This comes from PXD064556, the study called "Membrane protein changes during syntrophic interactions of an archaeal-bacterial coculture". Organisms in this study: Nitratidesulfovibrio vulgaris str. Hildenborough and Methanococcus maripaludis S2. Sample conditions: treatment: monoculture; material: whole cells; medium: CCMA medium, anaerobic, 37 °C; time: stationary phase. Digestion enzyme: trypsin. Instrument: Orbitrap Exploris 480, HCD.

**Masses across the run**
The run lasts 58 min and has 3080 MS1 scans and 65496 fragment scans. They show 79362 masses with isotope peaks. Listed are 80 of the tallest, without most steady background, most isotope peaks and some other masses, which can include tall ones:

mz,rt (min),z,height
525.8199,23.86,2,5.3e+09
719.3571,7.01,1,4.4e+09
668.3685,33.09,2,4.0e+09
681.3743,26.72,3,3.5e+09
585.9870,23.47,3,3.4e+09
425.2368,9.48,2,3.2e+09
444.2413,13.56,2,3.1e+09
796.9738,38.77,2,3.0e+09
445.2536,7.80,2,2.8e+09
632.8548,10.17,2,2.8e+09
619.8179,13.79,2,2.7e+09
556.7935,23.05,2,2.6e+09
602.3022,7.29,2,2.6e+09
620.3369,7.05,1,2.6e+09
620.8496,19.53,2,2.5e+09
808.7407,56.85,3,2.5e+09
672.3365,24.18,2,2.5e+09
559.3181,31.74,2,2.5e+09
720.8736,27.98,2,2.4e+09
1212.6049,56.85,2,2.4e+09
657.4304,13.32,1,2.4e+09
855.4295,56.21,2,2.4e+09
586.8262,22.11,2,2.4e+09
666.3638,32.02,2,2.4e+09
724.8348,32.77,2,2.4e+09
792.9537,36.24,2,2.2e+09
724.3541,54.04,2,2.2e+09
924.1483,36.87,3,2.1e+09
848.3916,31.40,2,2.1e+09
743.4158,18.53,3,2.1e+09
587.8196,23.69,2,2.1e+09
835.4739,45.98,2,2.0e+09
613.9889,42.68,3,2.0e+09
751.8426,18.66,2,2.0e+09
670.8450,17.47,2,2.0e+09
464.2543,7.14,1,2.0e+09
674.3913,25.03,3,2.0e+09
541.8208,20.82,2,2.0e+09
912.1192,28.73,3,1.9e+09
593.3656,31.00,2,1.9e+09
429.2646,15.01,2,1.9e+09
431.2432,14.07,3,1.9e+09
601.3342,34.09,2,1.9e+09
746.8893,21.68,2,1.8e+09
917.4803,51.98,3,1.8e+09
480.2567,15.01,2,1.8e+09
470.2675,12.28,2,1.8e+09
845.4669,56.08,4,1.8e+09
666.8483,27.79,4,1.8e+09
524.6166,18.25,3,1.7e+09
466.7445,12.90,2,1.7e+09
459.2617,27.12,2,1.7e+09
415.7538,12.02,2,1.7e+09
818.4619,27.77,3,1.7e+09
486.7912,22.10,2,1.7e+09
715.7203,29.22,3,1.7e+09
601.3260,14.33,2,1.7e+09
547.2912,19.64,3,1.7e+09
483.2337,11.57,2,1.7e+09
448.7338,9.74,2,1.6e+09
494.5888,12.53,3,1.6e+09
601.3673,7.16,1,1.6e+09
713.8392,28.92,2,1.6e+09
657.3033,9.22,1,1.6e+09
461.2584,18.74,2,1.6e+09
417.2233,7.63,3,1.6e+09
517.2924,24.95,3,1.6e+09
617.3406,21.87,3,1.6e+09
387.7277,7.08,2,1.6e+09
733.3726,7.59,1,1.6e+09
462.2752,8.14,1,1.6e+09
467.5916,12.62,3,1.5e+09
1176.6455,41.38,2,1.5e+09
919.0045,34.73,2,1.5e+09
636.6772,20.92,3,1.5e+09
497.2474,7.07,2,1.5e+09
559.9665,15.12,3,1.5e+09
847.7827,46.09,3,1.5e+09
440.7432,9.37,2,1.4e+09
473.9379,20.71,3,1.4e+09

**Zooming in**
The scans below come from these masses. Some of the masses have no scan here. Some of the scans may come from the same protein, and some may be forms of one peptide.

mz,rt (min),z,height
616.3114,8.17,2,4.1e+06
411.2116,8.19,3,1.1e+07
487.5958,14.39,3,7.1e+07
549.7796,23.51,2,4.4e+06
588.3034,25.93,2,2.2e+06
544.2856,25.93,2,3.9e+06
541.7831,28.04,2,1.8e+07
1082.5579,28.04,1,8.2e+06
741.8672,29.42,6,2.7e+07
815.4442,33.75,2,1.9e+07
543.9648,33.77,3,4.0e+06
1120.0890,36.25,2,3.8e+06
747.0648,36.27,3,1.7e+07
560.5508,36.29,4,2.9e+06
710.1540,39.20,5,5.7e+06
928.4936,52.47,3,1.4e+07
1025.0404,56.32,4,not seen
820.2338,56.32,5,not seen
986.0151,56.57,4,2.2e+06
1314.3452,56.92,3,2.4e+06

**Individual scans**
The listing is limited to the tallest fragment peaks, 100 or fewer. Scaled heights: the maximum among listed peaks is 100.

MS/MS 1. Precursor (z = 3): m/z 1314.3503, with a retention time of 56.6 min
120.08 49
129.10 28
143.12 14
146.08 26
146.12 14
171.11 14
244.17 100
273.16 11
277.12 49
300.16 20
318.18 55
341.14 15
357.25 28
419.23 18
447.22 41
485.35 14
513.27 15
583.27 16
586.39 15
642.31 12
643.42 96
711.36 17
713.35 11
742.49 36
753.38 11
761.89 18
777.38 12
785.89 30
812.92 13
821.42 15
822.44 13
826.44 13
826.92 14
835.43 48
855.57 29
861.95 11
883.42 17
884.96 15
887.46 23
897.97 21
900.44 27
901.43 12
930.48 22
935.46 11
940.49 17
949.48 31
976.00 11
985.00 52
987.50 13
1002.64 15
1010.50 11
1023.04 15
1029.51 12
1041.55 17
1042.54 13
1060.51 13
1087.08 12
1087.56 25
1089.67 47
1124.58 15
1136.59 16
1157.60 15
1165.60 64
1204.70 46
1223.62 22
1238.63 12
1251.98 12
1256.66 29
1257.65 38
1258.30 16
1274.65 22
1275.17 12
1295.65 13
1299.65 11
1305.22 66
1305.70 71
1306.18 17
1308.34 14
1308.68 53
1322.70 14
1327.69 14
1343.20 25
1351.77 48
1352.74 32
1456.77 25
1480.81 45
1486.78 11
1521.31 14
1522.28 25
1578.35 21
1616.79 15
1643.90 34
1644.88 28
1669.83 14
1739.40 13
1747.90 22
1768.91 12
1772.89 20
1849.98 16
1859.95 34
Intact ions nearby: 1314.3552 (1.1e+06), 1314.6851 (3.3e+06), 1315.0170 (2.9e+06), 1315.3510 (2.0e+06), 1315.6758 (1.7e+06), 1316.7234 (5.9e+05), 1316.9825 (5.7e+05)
Explained peaks: y2 = 244.17, y3 = 357.25, y4 = 485.35, y5 = 586.39, y6 = 643.42, y7 = 742.49, y8 = 855.57, y9 = 1002.64, y10 = 1089.67, y11 = 1204.70, y12 = 1351.77, y13 = 1480.81, y14(2+) = 822.44, y15 = 1772.89, y16 = 1859.95, y16(2+) = 930.48, y20(2+) = 1136.59, y24(2+) = 1343.20, y26(2+) = 1456.77, y27(2+) = 1521.31, y31(2+) = 1747.90, y33(3+) = 1257.65, b2 = 171.11, b3 = 318.18, b4 = 447.22, b8 = 900.44, b9 = 1029.51, b10 = 1157.60, b11 = 1256.66, b12 = 1327.69, b14(2+) = 785.89, b15 = 1669.83, b15(2+) = 835.43, b16 = 1768.91, b16(2+) = 884.96, b17(2+) = 949.48, b18(2+) = 985.00, b19(2+) = 1041.55, b23(2+) = 1295.65, y1-H2O = 129.10, y31-NH3(2+) = 1739.40, b8-NH3 = 883.42, b11-H2O = 1238.63, b14-NH3(2+) = 777.38, b15-NH3(2+) = 826.92, b17-H2O(2+) = 940.49, b18-H2O(2+) = 976.00, a2 = 143.12, a4 = 419.23, prec-H2O(3+) = 1308.34, prec-NH3(3+) = 1308.68, internal-FE = 277.12, internal-VAE = 300.16, internal-PEN = 341.14, internal-PENIE = 583.27, internal-PENIEK = 711.36, immonium F = 120.08
Likeliest peptide: GIFEPENIEKVAENVVEALSEYEFDSFLVGTKLPK (confidence 99%)
Protein: tRNA pseudouridine synthase Pus10 (pus10, Q6M124)

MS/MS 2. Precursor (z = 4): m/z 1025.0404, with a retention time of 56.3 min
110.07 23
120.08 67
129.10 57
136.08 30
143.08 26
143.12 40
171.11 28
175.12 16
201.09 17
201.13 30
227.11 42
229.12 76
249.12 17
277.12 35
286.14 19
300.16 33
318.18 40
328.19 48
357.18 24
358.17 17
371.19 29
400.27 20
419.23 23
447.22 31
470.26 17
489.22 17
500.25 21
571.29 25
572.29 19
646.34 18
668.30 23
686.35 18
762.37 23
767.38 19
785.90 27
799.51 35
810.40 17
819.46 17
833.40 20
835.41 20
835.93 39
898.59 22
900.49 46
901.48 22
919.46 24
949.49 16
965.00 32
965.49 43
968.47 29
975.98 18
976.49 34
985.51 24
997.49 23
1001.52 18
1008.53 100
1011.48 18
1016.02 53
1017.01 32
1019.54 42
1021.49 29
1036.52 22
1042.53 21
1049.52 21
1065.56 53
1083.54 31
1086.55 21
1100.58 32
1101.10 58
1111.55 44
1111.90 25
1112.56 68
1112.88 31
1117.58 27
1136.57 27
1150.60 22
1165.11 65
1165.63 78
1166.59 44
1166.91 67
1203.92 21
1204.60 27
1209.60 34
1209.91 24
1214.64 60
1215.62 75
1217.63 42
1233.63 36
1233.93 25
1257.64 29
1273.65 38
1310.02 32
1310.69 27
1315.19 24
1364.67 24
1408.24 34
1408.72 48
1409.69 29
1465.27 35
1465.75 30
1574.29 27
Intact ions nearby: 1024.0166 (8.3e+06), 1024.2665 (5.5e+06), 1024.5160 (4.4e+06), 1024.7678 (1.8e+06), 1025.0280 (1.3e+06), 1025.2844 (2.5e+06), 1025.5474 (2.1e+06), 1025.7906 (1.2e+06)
Against scan 1, this peptide measures about 156.10 Da heavier. Recurring here: scan 1's b2, b3, b4, b14(2+) and b17(2+). Moved by the same mass, divided by the ion's charge: scan 1's y2 to 400.27 (y3 here), y6 to 799.51 (y7 here), y7 to 898.59 (y8 here), y14(2+) to 900.49 (y15(2+) here), y16(2+) to 1008.53 (y17(2+) here).
Explained peaks: y1 = 175.12, y3 = 400.27, y7 = 799.51, y8 = 898.59, y15(2+) = 900.49, y16(2+) = 965.00, y17(2+) = 1008.53, y19(2+) = 1100.58, y20(2+) = 1165.11, y21(2+) = 1214.64, y32(3+) = 1217.63, b2 = 171.11, b3 = 318.18, b4 = 447.22, b14(2+) = 785.90, b17(2+) = 949.49, b9-H2O = 1011.48, b18-NH3(2+) = 976.49, a2 = 143.12, a4 = 419.23, internal-VAE = 300.16, internal-VVE = 328.19, immonium F = 120.08, immonium Y = 136.08, y16(2+) 13C = 965.49, y19(2+) 13C = 1101.10
Likeliest peptide: GIFEPENIEKVAENVVEALSEYEFDSFLVGTKLPKR (confidence 90%)
Protein: tRNA pseudouridine synthase Pus10 (pus10, Q6M124)

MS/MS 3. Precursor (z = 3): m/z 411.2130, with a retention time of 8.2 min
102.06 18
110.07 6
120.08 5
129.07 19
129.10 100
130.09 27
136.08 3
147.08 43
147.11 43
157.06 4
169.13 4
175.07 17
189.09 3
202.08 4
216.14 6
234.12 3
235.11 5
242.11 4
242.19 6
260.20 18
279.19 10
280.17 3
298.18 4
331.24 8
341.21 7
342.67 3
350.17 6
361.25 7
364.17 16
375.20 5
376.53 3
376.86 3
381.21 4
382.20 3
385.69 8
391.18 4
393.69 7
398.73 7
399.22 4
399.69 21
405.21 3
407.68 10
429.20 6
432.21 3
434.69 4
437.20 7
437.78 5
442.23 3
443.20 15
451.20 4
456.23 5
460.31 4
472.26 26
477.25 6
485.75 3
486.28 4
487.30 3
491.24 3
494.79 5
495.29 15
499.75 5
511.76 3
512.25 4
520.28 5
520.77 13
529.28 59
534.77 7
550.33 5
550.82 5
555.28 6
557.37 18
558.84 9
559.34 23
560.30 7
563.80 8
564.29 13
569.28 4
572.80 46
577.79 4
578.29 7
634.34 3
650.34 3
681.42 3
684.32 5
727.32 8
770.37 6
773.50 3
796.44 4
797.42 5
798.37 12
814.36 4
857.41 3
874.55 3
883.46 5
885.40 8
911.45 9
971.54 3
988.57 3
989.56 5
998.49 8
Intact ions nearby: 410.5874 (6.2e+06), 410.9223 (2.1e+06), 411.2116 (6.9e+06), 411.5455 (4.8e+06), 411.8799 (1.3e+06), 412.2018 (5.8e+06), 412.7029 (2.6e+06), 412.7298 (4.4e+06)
Explained peaks: y1 = 147.11, y2 = 260.20, y3 = 331.24, y6 = 681.42, y6(2+) = 341.21, y7 = 796.44, y7(2+) = 398.73, y8(2+) = 472.26, y9(2+) = 529.28, y10(2+) = 572.80, y10(3+) = 382.20, b2 = 175.07, b8(2+) = 451.20, y1-H2O = 129.10, y1-NH3 = 130.09, y9-H2O(2+) = 520.28, y9-NH3(2+) = 520.77, y10-H2O(2+) = 563.80, y10-NH3(2+) = 564.29, b2-H2O = 157.06, a2 = 147.08, prec-H2O(3+) = 405.21, immonium H = 110.07, immonium F = 120.08
Likeliest peptide: SSNFDRGHALK (confidence 99%)
Protein: tRNA pseudouridine synthase Pus10 (pus10, Q6M124)
Looks chimeric with: IKDTSKPVTLK (3+, m/z 410.59): b2 = 242.19, y3 = 361.25, y4 = 460.31, y5 = 557.37, y9 = 988.57

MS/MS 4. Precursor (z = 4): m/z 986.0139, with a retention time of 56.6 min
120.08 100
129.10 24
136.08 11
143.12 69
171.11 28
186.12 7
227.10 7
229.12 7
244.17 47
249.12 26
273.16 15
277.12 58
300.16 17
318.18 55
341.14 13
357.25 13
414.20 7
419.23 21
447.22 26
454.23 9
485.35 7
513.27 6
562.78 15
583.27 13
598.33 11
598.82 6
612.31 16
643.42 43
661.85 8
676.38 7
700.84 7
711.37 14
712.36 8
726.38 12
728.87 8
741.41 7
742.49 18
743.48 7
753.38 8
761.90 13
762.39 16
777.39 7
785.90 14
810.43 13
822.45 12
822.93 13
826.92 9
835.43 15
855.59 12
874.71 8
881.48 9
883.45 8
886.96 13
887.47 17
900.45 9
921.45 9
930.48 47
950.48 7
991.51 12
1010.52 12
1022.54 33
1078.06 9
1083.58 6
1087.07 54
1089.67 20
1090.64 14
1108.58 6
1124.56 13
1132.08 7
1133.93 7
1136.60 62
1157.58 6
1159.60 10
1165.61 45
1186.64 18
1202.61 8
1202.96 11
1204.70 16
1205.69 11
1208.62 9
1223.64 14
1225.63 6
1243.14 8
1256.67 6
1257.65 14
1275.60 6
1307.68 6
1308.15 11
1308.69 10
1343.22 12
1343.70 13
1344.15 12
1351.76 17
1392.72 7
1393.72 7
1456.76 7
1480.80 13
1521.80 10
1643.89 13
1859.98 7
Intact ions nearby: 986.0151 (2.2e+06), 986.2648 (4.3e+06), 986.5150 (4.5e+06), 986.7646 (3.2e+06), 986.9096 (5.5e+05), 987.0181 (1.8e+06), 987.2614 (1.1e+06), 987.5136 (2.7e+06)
Same neutral mass as scan 1, at another charge and at about the same time. Recurring here: scan 1's y10, y11, y12, y13, y14(2+), y16(2+), y20(2+) and y33(3+).
Explained peaks: y2 = 244.17, y3 = 357.25, y4 = 485.35, y6 = 643.42, y7 = 742.49, y10 = 1089.67, y11 = 1204.70, y12 = 1351.76, y12(2+) = 676.38, y13 = 1480.80, y14 = 1643.89, y14(2+) = 822.45, y15(2+) = 886.96, y16(2+) = 930.48, y18(2+) = 1022.54, y19(2+) = 1087.07, y20(2+) = 1136.60, y22(2+) = 1243.14, y23(2+) = 1307.68, y25(2+) = 1392.72, y31(3+) = 1165.61, y32(3+) = 1208.62, y33(3+) = 1257.65, b2 = 171.11, b3 = 318.18, b4 = 447.22, b8 = 900.45, b10 = 1157.58, b11 = 1256.67, b13 = 1456.76, b13(2+) = 728.87, b14(2+) = 785.90, b15(2+) = 835.43, y1-H2O = 129.10, y19-H2O(2+) = 1078.06, b14-NH3(2+) = 777.39, b15-NH3(2+) = 826.92, a2 = 143.12, a4 = 419.23, internal-EP = 227.10, internal-VE = 229.12, internal-FE-CO = 249.12, internal-FE = 277.12, internal-VAE = 300.16, internal-PEN = 341.14, internal-VAEN = 414.20, internal-PENI = 454.23, internal-PENIE = 583.27, internal-PENIEK = 711.37, immonium F = 120.08, immonium Y = 136.08, y15(2+) 13C = 887.47
Likeliest peptide: GIFEPENIEKVAENVVEALSEYEFDSFLVGTKLPK (confidence 99%)
Protein: tRNA pseudouridine synthase Pus10 (pus10, Q6M124)

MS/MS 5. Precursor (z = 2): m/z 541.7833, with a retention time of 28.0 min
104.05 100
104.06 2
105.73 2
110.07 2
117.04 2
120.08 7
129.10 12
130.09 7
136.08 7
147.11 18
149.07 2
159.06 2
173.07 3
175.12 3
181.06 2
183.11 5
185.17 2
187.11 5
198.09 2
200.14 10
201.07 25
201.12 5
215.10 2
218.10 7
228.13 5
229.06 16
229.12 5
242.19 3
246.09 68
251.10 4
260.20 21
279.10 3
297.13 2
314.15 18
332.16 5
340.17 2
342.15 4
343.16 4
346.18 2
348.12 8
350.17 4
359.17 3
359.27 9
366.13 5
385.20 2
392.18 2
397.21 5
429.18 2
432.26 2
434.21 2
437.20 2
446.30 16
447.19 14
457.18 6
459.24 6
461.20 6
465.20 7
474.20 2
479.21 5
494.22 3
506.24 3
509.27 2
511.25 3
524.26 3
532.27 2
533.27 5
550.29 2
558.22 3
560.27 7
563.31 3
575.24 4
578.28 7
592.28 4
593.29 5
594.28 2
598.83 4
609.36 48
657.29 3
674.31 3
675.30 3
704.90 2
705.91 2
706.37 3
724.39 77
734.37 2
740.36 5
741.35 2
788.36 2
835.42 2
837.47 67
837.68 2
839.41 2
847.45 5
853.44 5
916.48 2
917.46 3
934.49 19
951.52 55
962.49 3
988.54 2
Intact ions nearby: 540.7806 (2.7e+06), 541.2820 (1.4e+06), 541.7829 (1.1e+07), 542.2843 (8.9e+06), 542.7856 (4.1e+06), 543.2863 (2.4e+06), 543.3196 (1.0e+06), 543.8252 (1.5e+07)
Explained peaks: y1 = 147.11, y2 = 260.20, y3 = 359.27, y4 = 446.30, y5 = 609.36, y6 = 724.39, y7 = 837.47, y8 = 951.52, b2 = 246.09, b3 = 359.17, b4 = 474.20, y1-H2O = 129.10, y1-NH3 = 130.09, y2-H2O = 242.19, y6-H2O = 706.37, y8-NH3 = 934.49, b2-NH3 = 229.06, b3-NH3 = 342.15, b4-NH3 = 457.18, a2 = 218.10, prec-NH3(2+) = 533.27, internal-SV = 187.11, internal-NI-CO = 200.14, internal-ID-CO = 201.12, internal-NI = 228.13, internal-ID = 229.12, internal-YS = 251.10, internal-DY = 279.10, internal-YSV-H2O = 332.16, internal-NID = 343.16, internal-DYS-H2O = 348.12, internal-YSV = 350.17, internal-DYS = 366.13, internal-IDY = 392.18, internal-DYSV = 465.20, internal-IDYS = 479.21, immonium M = 104.05, immonium Y = 136.08
Likeliest peptide: MNIDYSVLK (confidence 99%)
Protein: tRNA pseudouridine synthase Pus10 (pus10, Q6M124)

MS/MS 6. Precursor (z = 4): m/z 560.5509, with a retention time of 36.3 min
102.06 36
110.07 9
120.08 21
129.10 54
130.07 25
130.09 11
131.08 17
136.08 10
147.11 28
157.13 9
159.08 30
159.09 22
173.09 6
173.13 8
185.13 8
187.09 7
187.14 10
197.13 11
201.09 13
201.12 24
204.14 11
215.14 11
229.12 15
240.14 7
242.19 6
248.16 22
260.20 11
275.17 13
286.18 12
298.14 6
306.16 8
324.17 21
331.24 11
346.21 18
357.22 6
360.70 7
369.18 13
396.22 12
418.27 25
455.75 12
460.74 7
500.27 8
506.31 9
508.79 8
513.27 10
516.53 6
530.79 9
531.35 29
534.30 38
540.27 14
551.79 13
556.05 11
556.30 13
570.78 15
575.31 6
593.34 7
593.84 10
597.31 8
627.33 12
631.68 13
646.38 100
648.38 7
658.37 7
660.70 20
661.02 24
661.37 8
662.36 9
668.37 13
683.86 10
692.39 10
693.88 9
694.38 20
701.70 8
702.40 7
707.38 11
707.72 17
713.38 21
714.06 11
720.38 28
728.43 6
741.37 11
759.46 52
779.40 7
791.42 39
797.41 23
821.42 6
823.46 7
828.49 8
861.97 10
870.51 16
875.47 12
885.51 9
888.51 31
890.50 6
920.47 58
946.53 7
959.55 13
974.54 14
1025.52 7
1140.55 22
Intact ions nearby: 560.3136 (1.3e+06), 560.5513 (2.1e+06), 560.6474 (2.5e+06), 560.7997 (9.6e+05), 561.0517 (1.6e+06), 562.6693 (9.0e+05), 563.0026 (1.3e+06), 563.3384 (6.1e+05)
Explained peaks: y1 = 147.11, y2 = 248.16, y4 = 540.27, y5 = 668.37, y6 = 797.41, y7(2+) = 455.75, y8 = 1025.52, y8(2+) = 513.27, y9 = 1140.55, y9(2+) = 570.78, y10(2+) = 627.33, y11(2+) = 683.86, y12(2+) = 741.37, y14(2+) = 861.97, y16(3+) = 631.68, y17(3+) = 660.70, y18(3+) = 694.38, y19(3+) = 713.38, b2 = 159.08, y1-H2O = 129.10, y1-NH3 = 130.09, y6-H2O = 779.40, a2 = 131.08, prec-H2O(4+) = 556.05, prec-NH3(4+) = 556.30, internal-KLD = 357.22, immonium E = 102.06, immonium Y = 136.08
Likeliest peptide: TGTSGIKLDLIDDIEKYETK (confidence 99%)
Protein: tRNA pseudouridine synthase Pus10 (pus10, Q6M124)

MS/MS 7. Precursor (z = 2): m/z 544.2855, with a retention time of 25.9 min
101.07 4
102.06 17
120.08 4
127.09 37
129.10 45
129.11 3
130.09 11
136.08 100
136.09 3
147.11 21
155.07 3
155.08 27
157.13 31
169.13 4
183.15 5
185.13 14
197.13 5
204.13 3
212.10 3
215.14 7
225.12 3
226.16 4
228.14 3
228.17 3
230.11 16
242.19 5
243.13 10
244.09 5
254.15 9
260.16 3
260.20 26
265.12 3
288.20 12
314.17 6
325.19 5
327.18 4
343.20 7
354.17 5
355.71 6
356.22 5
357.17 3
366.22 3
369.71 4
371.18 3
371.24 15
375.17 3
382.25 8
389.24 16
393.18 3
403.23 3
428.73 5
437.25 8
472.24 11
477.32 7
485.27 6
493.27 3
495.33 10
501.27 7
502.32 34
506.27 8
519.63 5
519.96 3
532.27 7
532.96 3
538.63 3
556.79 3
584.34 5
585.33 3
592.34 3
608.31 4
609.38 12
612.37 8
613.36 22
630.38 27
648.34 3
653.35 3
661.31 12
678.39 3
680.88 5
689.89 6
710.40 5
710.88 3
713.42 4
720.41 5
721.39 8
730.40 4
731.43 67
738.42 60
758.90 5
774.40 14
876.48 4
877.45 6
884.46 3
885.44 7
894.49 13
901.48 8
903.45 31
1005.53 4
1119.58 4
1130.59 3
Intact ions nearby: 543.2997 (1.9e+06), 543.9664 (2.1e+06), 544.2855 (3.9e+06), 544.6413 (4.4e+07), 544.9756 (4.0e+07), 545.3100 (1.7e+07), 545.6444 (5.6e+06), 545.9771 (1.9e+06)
Explained peaks: y2 = 288.20, y3 = 403.23, y4 = 532.27, y5 = 661.31, y6 = 774.40, y7 = 903.45, b2 = 185.13, b3 = 314.17, y7-H2O = 885.44, a2 = 157.13, immonium E = 102.06, immonium R = 129.11
Likeliest peptide: AIELEEDLR (confidence 90%)
Protein: tRNA pseudouridine synthase Pus10 (pus10, Q6M124)
Looks chimeric with: GPVKINEYTQIELK (3+, m/z 544.64): y1 = 147.11, b2 = 155.08, y2 = 260.20, b4 = 382.25, y3 = 389.24, b5 = 495.33, y4 = 502.32, b6 = 609.38, y5 = 630.38, y6 = 731.43, b7 = 738.42, y7 = 894.49, b8 = 901.48, b10 = 1130.59

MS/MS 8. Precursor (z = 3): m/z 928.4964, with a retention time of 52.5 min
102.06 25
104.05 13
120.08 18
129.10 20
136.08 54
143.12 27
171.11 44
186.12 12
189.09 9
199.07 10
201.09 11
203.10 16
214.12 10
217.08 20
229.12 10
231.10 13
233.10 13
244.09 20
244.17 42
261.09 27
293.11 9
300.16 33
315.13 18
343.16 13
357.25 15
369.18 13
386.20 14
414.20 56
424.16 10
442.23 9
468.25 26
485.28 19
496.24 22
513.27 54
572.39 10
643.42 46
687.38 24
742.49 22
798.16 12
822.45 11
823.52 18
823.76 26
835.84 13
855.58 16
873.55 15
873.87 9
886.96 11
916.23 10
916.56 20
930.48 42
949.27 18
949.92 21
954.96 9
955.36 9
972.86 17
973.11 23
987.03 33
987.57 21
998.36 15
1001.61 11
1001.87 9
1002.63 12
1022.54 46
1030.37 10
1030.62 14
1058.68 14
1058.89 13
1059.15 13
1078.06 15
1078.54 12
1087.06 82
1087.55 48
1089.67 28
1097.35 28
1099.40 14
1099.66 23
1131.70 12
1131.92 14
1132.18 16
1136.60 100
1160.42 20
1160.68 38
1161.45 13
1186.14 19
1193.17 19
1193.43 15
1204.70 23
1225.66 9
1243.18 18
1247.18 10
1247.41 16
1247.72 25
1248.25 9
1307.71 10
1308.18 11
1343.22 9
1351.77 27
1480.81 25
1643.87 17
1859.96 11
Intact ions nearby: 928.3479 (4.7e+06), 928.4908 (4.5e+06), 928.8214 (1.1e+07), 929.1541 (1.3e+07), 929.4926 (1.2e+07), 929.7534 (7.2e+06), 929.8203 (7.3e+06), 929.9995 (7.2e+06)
Explained peaks: y2 = 244.17, y3 = 357.25, y6 = 643.42, b2 = 171.11, b3 = 300.16, b4 = 414.20, b5 = 513.27, y1-H2O = 129.10, y19-NH3(2+) = 1078.06, b5-NH3 = 496.24, a2 = 143.12, a4 = 386.20, internal-AEN = 315.13, internal-ENV = 343.16, internal-ENVV = 442.23, immonium E = 102.06, immonium F = 120.08, immonium Y = 136.08
Likeliest peptide: VAENVVNALSEYEFDSFLIGTKLPK (confidence 85%)
Protein: a variant or close relative of tRNA pseudouridine synthase Pus10 (pus10, Q6M124)

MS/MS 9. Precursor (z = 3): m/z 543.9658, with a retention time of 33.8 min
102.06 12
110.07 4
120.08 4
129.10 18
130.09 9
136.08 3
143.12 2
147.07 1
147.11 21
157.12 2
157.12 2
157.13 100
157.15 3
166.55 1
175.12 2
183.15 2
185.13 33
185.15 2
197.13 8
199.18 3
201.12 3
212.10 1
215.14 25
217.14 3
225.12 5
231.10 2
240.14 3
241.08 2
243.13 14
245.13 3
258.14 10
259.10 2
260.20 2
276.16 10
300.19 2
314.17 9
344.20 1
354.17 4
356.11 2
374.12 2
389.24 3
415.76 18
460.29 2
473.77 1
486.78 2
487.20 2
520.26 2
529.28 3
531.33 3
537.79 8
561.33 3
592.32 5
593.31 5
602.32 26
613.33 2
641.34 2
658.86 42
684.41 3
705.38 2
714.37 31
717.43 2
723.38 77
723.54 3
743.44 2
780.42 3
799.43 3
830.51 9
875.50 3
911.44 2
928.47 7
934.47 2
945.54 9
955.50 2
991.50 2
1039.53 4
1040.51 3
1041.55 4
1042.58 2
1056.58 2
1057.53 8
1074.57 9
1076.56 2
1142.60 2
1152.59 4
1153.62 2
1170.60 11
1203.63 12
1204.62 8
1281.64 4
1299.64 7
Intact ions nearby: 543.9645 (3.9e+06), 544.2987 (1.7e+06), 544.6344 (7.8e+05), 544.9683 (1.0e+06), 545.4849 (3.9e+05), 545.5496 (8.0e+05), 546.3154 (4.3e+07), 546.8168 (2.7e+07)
Compared with scan 7, the neutral mass is about 542.32 Da heavier. Recurring here: scan 7's b2 and b3. Shifted by that mass: scan 7's y2 to 830.51 (y7 here), y3 to 945.54 (y8 here), y4 to 1074.57 (y9 here), y5 to 1203.63 (y10 here).
Explained peaks: y1 = 147.11, y2 = 276.16, y3 = 389.24, y5 = 561.33, y6 = 717.43, y7 = 830.51, y7(2+) = 415.76, y8 = 945.54, y9 = 1074.57, y9(2+) = 537.79, y10 = 1203.63, y10(2+) = 602.32, y11(2+) = 658.86, y12(2+) = 723.38, b2 = 185.13, b3 = 314.17, b10 = 1170.60, y1-H2O = 129.10, y1-NH3 = 130.09, y2-H2O = 258.14, y9-H2O = 1056.58, y9-NH3(2+) = 529.28, y10-H2O(2+) = 593.31, y12-H2O(2+) = 714.37, b10-H2O = 1152.59, a2 = 157.13, internal-IE-CO = 215.14, internal-IE-H2O = 225.12, internal-IE = 243.13, internal-EED-H2O = 356.11, internal-EED = 374.12, internal-LEED = 487.20, immonium E = 102.06
Likeliest peptide: AIELEEDLRTALEK (confidence 99%)
Protein: tRNA pseudouridine synthase Pus10 (pus10, Q6M124)

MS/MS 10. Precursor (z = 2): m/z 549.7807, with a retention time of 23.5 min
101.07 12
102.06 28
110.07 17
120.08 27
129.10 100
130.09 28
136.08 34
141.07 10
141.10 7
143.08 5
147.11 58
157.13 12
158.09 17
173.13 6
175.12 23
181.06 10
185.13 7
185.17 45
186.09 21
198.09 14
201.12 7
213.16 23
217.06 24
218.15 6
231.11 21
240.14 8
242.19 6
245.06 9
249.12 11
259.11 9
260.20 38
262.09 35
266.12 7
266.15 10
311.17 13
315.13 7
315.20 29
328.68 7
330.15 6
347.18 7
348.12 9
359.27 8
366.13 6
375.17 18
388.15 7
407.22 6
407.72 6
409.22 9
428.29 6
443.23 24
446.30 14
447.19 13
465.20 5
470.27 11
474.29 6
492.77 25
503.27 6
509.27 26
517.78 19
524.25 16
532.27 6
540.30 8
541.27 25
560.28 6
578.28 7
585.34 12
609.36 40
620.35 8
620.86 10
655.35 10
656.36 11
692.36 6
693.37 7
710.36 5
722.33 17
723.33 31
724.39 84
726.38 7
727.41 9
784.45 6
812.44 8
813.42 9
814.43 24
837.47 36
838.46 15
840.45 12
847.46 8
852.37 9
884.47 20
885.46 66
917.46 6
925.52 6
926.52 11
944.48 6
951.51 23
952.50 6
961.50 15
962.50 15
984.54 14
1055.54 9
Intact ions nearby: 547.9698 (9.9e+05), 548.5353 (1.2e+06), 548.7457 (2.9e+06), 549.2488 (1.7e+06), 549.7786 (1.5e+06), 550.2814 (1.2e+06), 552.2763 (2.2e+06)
Relative to scan 5, the neutral mass is about 15.99 Da heavier. Recurring here: scan 5's y1, y2, y3, y4, y5, y6, y7 and y8. Shifted by that mass: that scan's b2 to 262.09, b3 to 375.17.
Explained peaks: y1 = 147.11, y2 = 260.20, y3 = 359.27, y4 = 446.30, y5 = 609.36, y6 = 724.39, y7 = 837.47, y8 = 951.51, b2 = 262.09, b3 = 375.17, y1-H2O = 129.10, y1-NH3 = 130.09, y4-H2O = 428.29, b2-CH4SO = 198.09, b2-NH3 = 245.06, b3-CH4SO = 311.17, a3 = 347.18, prec-CH4SO(2+) = 517.78, prec-NH3(2+) = 541.27, internal-DYS-H2O = 348.12, internal-DYS = 366.13, internal-DYSV = 465.20, immonium Y = 136.08
Likeliest peptide: M[+15.9949]NIDYSVLK (confidence 99%)
Protein: tRNA pseudouridine synthase Pus10 (pus10, Q6M124)

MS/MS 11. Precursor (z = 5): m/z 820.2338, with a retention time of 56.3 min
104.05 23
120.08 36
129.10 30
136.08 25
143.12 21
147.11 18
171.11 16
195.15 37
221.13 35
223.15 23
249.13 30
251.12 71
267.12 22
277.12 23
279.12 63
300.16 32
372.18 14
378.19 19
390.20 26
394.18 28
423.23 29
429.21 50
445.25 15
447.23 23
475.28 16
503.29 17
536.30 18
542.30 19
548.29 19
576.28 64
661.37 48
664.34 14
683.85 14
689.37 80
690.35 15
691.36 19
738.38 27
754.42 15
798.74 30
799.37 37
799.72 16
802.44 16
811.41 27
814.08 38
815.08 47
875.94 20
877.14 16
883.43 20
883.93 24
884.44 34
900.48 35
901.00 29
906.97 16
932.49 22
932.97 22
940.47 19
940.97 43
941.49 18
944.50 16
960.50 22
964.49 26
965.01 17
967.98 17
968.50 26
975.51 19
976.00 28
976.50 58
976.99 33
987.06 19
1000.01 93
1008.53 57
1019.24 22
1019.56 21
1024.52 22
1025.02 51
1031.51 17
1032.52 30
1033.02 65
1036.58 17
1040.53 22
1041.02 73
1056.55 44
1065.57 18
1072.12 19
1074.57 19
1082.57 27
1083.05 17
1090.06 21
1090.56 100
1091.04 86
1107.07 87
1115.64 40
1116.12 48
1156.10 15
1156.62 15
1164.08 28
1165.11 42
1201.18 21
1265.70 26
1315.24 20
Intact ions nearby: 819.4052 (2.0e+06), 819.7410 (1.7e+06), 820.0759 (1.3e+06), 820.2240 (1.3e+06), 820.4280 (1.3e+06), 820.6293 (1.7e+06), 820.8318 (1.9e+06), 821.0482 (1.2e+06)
Same neutral mass as scan 2, in a different charge state and at about the same time. Recurring here: that scan's b2, b4, y15(2+), y16(2+), y17(2+) and y20(2+).
Explained peaks: y13(3+) = 503.29, y15(2+) = 900.48, y16(2+) = 965.01, y17(2+) = 1008.53, y20(2+) = 1165.11, b2 = 171.11, b4 = 447.23, b12(2+) = 664.34, y17-NH3(2+) = 1000.01, y18-NH3(2+) = 1056.55, y20-H2O(2+) = 1156.10, y20-NH3(2+) = 1156.62, b3-H2O = 300.16, b4-H2O = 429.21, b8-NH3 = 883.43, b16-H2O(2+) = 875.94, b17-H2O(2+) = 940.47, b17-NH3(2+) = 940.97, b18-H2O(2+) = 976.00, b18-NH3(2+) = 976.50, b19-H2O(2+) = 1032.52, b19-NH3(2+) = 1033.02, a2 = 143.12, internal-IFE = 390.20, immonium F = 120.08, immonium Y = 136.08
Likeliest peptide: GIFEPENIEKVAENVVEALSEYEFDSFLVGTKLPKR (confidence 60%)
Protein: tRNA pseudouridine synthase Pus10 (pus10, Q6M124), if the peptide is right

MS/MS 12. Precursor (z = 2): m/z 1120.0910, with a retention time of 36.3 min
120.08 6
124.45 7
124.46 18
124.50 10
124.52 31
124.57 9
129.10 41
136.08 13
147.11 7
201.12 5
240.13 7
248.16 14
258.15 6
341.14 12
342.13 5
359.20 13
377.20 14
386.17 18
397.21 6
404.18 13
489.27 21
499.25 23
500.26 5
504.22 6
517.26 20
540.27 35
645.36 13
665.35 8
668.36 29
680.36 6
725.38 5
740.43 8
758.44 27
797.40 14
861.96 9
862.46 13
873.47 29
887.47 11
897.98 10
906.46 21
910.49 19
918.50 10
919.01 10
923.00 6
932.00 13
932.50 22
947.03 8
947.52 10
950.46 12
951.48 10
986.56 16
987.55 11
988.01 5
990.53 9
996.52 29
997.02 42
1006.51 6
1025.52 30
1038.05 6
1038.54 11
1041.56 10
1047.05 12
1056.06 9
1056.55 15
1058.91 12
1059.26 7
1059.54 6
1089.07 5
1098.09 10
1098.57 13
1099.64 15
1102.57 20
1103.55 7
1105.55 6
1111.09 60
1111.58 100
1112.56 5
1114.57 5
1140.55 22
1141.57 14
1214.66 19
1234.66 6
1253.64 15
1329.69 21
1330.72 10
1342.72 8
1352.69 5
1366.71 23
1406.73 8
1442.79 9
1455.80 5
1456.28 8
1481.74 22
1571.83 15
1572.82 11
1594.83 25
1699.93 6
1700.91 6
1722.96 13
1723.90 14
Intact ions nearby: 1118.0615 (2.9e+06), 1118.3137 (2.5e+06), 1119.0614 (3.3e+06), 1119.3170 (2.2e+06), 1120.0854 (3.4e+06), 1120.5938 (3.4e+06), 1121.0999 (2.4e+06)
The same neutral mass as scan 6, at another charge and at about the same time. Recurring here: that scan's y1, y2, y4, y5, y6, y8, y9 and y14(2+).
Explained peaks: y1 = 147.11, y2 = 248.16, y3 = 377.20, y4 = 540.27, y5 = 668.36, y6 = 797.40, y7 = 910.49, y8 = 1025.52, y9 = 1140.55, y10 = 1253.64, y11 = 1366.71, y12 = 1481.74, y13 = 1594.83, y14(2+) = 861.96, y15(2+) = 918.50, y16(2+) = 947.03, y17(2+) = 990.53, b5 = 404.18, b6 = 517.26, b7 = 645.36, b8 = 758.44, b9 = 873.47, b10 = 986.56, b11 = 1099.64, b12 = 1214.66, b13 = 1329.69, b13(2+) = 665.35, b14 = 1442.79, b15 = 1571.83, b16 = 1699.93, b17(2+) = 932.00, b18(2+) = 996.52, b19(2+) = 1047.05, y1-H2O = 129.10, y3-H2O = 359.20, b5-H2O = 386.17, b6-H2O = 499.25, b8-H2O = 740.43, b17-H2O(2+) = 923.00, b18-NH3(2+) = 988.01, b19-H2O(2+) = 1038.05, b19-NH3(2+) = 1038.54, a6 = 489.27, prec-H2O(2+) = 1111.09, prec-NH3(2+) = 1111.58, internal-EK-H2O = 240.13, internal-EK = 258.15, immonium Y = 136.08, y14(2+) 13C = 862.46, b17(2+) 13C = 932.50, b18(2+) 13C = 997.02
Likeliest peptide: TGTSGIKLDLIDDIEKYETK (confidence 99%)
Protein: tRNA pseudouridine synthase Pus10 (pus10, Q6M124)

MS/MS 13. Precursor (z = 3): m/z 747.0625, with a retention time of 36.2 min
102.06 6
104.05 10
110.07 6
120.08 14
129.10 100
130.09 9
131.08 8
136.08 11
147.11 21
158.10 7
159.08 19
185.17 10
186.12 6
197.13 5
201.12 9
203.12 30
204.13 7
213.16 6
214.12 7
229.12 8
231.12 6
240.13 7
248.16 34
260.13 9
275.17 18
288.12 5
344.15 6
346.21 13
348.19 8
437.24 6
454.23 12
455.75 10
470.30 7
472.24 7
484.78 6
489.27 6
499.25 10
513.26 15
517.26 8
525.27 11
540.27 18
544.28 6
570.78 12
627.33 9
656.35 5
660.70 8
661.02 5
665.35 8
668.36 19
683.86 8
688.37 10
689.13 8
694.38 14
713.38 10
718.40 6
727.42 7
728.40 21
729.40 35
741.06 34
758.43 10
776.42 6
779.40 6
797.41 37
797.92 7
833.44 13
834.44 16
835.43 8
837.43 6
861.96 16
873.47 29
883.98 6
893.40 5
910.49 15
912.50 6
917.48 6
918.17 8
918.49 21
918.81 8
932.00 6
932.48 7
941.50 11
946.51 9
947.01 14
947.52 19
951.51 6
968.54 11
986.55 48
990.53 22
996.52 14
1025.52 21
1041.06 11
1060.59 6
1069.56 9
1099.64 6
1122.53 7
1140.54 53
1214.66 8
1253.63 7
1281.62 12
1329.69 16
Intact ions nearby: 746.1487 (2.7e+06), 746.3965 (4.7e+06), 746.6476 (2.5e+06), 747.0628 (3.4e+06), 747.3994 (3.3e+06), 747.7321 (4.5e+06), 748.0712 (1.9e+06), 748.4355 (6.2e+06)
The same neutral mass as scan 12, at another charge and at about the same time. Recurring here: that scan's y6, y7, y8, y9, y10, y14(2+), y16(2+) and y17(2+).
Explained peaks: y1 = 147.11, y2 = 248.16, y4 = 540.27, y5 = 668.36, y6 = 797.41, y7 = 910.49, y7(2+) = 455.75, y8 = 1025.52, y8(2+) = 513.26, y9 = 1140.54, y9(2+) = 570.78, y10 = 1253.63, y10(2+) = 627.33, y11(2+) = 683.86, y13(2+) = 797.92, y14(2+) = 861.96, y16(2+) = 947.01, y17(2+) = 990.53, y18(2+) = 1041.06, y18(3+) = 694.38, y19(2+) = 1069.56, b2 = 159.08, b3 = 260.13, b6 = 517.26, b9 = 873.47, b9(2+) = 437.24, b10 = 986.55, b11 = 1099.64, b12 = 1214.66, b13 = 1329.69, b13(2+) = 665.35, b17(2+) = 932.00, b18(2+) = 996.52, y1-H2O = 129.10, y1-NH3 = 130.09, y6-H2O = 779.40, y9-H2O = 1122.53, b6-H2O = 499.25, b10-H2O = 968.54, b10-H2O(2+) = 484.78, b13-H2O(2+) = 656.35, b14-NH3(2+) = 713.38, a2 = 131.08, a6 = 489.27, prec-H2O(3+) = 741.06, internal-LD-CO = 201.12, internal-LD = 229.12, internal-IDD = 344.15, internal-IKLD = 470.30, immonium E = 102.06, immonium Y = 136.08, y16(2+) 13C = 947.52
Likeliest peptide: TGTSGIKLDLIDDIEKYETK (confidence 99%)
Protein: tRNA pseudouridine synthase Pus10 (pus10, Q6M124)

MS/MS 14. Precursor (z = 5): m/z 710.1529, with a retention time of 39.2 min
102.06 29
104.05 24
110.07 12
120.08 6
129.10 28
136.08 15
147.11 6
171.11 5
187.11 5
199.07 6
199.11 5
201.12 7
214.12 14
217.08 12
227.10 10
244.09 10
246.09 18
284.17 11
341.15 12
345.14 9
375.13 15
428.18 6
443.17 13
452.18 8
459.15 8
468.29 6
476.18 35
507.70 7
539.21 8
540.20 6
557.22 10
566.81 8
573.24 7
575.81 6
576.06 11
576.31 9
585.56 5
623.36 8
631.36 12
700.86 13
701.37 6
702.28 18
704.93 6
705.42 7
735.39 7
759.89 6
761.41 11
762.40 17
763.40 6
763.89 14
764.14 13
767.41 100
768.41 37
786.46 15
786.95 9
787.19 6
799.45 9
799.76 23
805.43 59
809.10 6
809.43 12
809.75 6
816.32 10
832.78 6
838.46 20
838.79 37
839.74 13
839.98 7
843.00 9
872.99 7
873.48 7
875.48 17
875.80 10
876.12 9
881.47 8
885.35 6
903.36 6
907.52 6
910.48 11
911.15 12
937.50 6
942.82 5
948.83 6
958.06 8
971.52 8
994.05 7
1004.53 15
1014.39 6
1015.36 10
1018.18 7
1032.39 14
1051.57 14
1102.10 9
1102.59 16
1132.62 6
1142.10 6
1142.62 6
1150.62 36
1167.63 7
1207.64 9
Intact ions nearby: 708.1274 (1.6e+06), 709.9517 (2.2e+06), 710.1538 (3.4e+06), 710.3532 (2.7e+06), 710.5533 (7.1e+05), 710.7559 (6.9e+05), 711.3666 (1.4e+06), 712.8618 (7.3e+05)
Explained peaks: y1 = 147.11, y2 = 284.17, y4 = 468.29, y5 = 631.36, y6 = 762.40, y7 = 875.48, y8 = 1004.53, y9 = 1132.62, y9(2+) = 566.81, y10(2+) = 623.36, y14(2+) = 872.99, y15(2+) = 937.50, y16(2+) = 994.05, y17(2+) = 1051.57, y17(3+) = 701.37, y18(2+) = 1102.10, y19(2+) = 1150.62, y19(3+) = 767.41, y20(2+) = 1207.64, y20(3+) = 805.43, y21(3+) = 838.46, y22(3+) = 881.47, y23(3+) = 910.48, b2 = 246.09, b3 = 375.13, b4 = 476.18, b5 = 573.24, b6 = 702.28, b7 = 816.32, b8 = 903.36, b9 = 1032.39, y1-H2O = 129.10, y19-NH3(2+) = 1142.10, b4-NH3 = 459.15, b8-H2O = 885.35, b9-H2O = 1014.39, b9-NH3 = 1015.36, internal-TP-CO = 171.11, internal-SE-H2O = 199.07, internal-TP = 199.11, internal-VN = 214.12, internal-SE = 217.08, internal-PE = 227.10, internal-NE = 244.09, internal-PEN = 341.15, internal-NET = 345.14, internal-PENS = 428.18, internal-PENSE = 557.22, immonium E = 102.06, immonium M = 104.05, immonium H = 110.07, immonium Y = 136.08, y18(2+) 13C = 1102.59
Likeliest peptide: MNETPENSEVNPTDLEKLEEIKELMYALHK isolated at M+2 (confidence 98%)
Protein: tRNA pseudouridine synthase Pus10 (pus10, Q6M124)

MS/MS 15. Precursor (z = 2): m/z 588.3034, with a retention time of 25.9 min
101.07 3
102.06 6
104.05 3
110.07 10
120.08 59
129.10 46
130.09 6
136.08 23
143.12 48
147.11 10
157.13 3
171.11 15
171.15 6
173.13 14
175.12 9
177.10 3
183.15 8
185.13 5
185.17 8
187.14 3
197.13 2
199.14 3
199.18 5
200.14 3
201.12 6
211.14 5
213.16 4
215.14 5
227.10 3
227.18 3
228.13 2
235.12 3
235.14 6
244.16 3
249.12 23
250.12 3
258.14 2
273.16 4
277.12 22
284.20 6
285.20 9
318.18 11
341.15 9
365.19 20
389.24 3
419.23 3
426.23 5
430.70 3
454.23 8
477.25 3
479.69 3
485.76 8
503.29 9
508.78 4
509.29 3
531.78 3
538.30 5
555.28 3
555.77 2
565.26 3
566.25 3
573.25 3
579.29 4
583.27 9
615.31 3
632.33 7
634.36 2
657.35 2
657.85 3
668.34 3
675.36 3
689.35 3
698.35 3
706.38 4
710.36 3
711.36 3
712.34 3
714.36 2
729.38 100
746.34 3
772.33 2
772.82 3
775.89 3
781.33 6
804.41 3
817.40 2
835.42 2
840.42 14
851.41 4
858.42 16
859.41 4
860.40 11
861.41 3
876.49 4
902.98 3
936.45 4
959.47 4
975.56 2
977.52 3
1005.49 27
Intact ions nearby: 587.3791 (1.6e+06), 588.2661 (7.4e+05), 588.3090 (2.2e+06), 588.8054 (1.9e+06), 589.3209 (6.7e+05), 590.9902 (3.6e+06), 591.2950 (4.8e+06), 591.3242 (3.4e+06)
Against scan 1, this peptide measures about 2765.44 Da lighter. Recurring here: that scan's b2 and b3. Moved by the same mass, divided by the ion's charge: that scan's y31(2+) to 365.19 (y6(2+) here).
Explained peaks: y1 = 147.11, y3 = 389.24, y4 = 503.29, y5 = 632.33, y6 = 729.38, y6(2+) = 365.19, y7 = 858.42, y8 = 1005.49, b2 = 171.11, b3 = 318.18, y1-H2O = 129.10, y1-NH3 = 130.09, y2-H2O = 258.14, y7-H2O = 840.42, a2 = 143.12, prec-H2O(2+) = 579.29, internal-NI-CO = 200.14, internal-EP = 227.10, internal-NI = 228.13, internal-FE-CO = 249.12, internal-FE = 277.12, internal-PEN = 341.15, internal-PENIE = 583.27, immonium E = 102.06, immonium F = 120.08
Likeliest peptide: GIFEPENIEK (confidence 99%)
Protein: tRNA pseudouridine synthase Pus10 (pus10, Q6M124)

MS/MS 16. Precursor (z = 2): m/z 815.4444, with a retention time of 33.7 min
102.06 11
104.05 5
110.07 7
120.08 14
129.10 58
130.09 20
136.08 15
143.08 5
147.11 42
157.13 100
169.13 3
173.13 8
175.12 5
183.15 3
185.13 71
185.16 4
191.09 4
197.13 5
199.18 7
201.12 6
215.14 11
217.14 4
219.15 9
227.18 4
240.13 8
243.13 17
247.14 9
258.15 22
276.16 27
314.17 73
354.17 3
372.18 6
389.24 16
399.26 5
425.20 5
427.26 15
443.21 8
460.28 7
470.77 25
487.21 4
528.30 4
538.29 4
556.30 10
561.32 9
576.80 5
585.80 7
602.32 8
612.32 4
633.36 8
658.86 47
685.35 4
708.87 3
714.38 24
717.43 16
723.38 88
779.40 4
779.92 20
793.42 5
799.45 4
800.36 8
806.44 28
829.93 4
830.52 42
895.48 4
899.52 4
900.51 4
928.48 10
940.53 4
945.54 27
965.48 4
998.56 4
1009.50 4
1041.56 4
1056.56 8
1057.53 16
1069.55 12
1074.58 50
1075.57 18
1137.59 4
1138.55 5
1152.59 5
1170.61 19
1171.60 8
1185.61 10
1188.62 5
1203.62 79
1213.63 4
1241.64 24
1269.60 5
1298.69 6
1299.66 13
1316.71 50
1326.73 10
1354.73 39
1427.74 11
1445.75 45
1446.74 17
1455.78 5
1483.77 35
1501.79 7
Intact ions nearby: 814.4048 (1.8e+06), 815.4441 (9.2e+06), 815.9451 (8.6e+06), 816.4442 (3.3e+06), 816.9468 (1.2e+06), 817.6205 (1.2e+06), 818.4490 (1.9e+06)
Same neutral mass as scan 9, at another charge and at about the same time. Recurring here: that scan's y6, y7, y8, y9, y10, y10(2+), y11(2+) and y12(2+).
Explained peaks: y1 = 147.11, y2 = 276.16, y3 = 389.24, y4 = 460.28, y5 = 561.32, y6 = 717.43, y7 = 830.52, y8 = 945.54, y9 = 1074.58, y10 = 1203.62, y10(2+) = 602.32, y11 = 1316.71, y11(2+) = 658.86, y12 = 1445.75, y12(2+) = 723.38, y13(2+) = 779.92, b2 = 185.13, b3 = 314.17, b4 = 427.26, b5 = 556.30, b6 = 685.35, b7 = 800.36, b9 = 1069.55, b10 = 1170.61, b10(2+) = 585.80, b11 = 1241.64, b12 = 1354.73, b13 = 1483.77, y1-H2O = 129.10, y1-NH3 = 130.09, y2-H2O = 258.15, y9-H2O = 1056.56, y10-H2O = 1185.61, y11-H2O = 1298.69, y12-H2O = 1427.74, y12-H2O(2+) = 714.38, b5-H2O = 538.29, b10-H2O = 1152.59, b10-H2O(2+) = 576.80, b11-H2O(2+) = 612.32, a2 = 157.13, a4 = 399.26, a9 = 1041.56, a12 = 1326.73, a13 = 1455.78, prec-H2O(2+) = 806.44, internal-IE-CO = 215.14, internal-IE = 243.13, internal-ELE-H2O = 354.17, internal-ELE = 372.18, internal-LEED = 487.21, immonium E = 102.06
Likeliest peptide: AIELEEDLRTALEK (confidence 99%)
Protein: tRNA pseudouridine synthase Pus10 (pus10, Q6M124)

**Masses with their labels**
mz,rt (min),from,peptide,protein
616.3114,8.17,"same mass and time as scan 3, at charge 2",SSNFDRGHALK,pus10
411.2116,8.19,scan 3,SSNFDRGHALK,pus10
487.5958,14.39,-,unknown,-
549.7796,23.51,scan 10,M[+15.9949]NIDYSVLK,pus10
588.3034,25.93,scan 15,GIFEPENIEK,pus10
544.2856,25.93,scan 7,AIELEEDLR,pus10
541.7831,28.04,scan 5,MNIDYSVLK,pus10
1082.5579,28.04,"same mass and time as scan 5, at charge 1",MNIDYSVLK,pus10
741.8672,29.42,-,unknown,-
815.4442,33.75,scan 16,AIELEEDLRTALEK,pus10
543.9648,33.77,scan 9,AIELEEDLRTALEK,pus10
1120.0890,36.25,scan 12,TGTSGIKLDLIDDIEKYETK,pus10
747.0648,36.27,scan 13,TGTSGIKLDLIDDIEKYETK,pus10
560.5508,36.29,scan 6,TGTSGIKLDLIDDIEKYETK,pus10
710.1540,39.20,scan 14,MNETPENSEVNPTDLEKLEEIKELMYALHK isolated at M+2,pus10
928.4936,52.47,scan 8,VAENVVNALSEYEFDSFLIGTKLPK,a variant or close relative of pus10
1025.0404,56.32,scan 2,GIFEPENIEKVAENVVEALSEYEFDSFLVGTKLPKR,pus10
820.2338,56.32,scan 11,GIFEPENIEKVAENVVEALSEYEFDSFLVGTKLPKR (uncertain),"pus10, if the peptide is right"
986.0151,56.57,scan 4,GIFEPENIEKVAENVVEALSEYEFDSFLVGTKLPK,pus10
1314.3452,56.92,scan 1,GIFEPENIEKVAENVVEALSEYEFDSFLVGTKLPK,pus10

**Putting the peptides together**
- Scans 1, 2, 3, 4, 5, 6, 7, 8, 9, 10, 12, 13, 14, 15 and 16: 10 peptides of tRNA pseudouridine synthase Pus10 (pus10, Q6M124) or of its close relatives. Scan 11 may belong here too.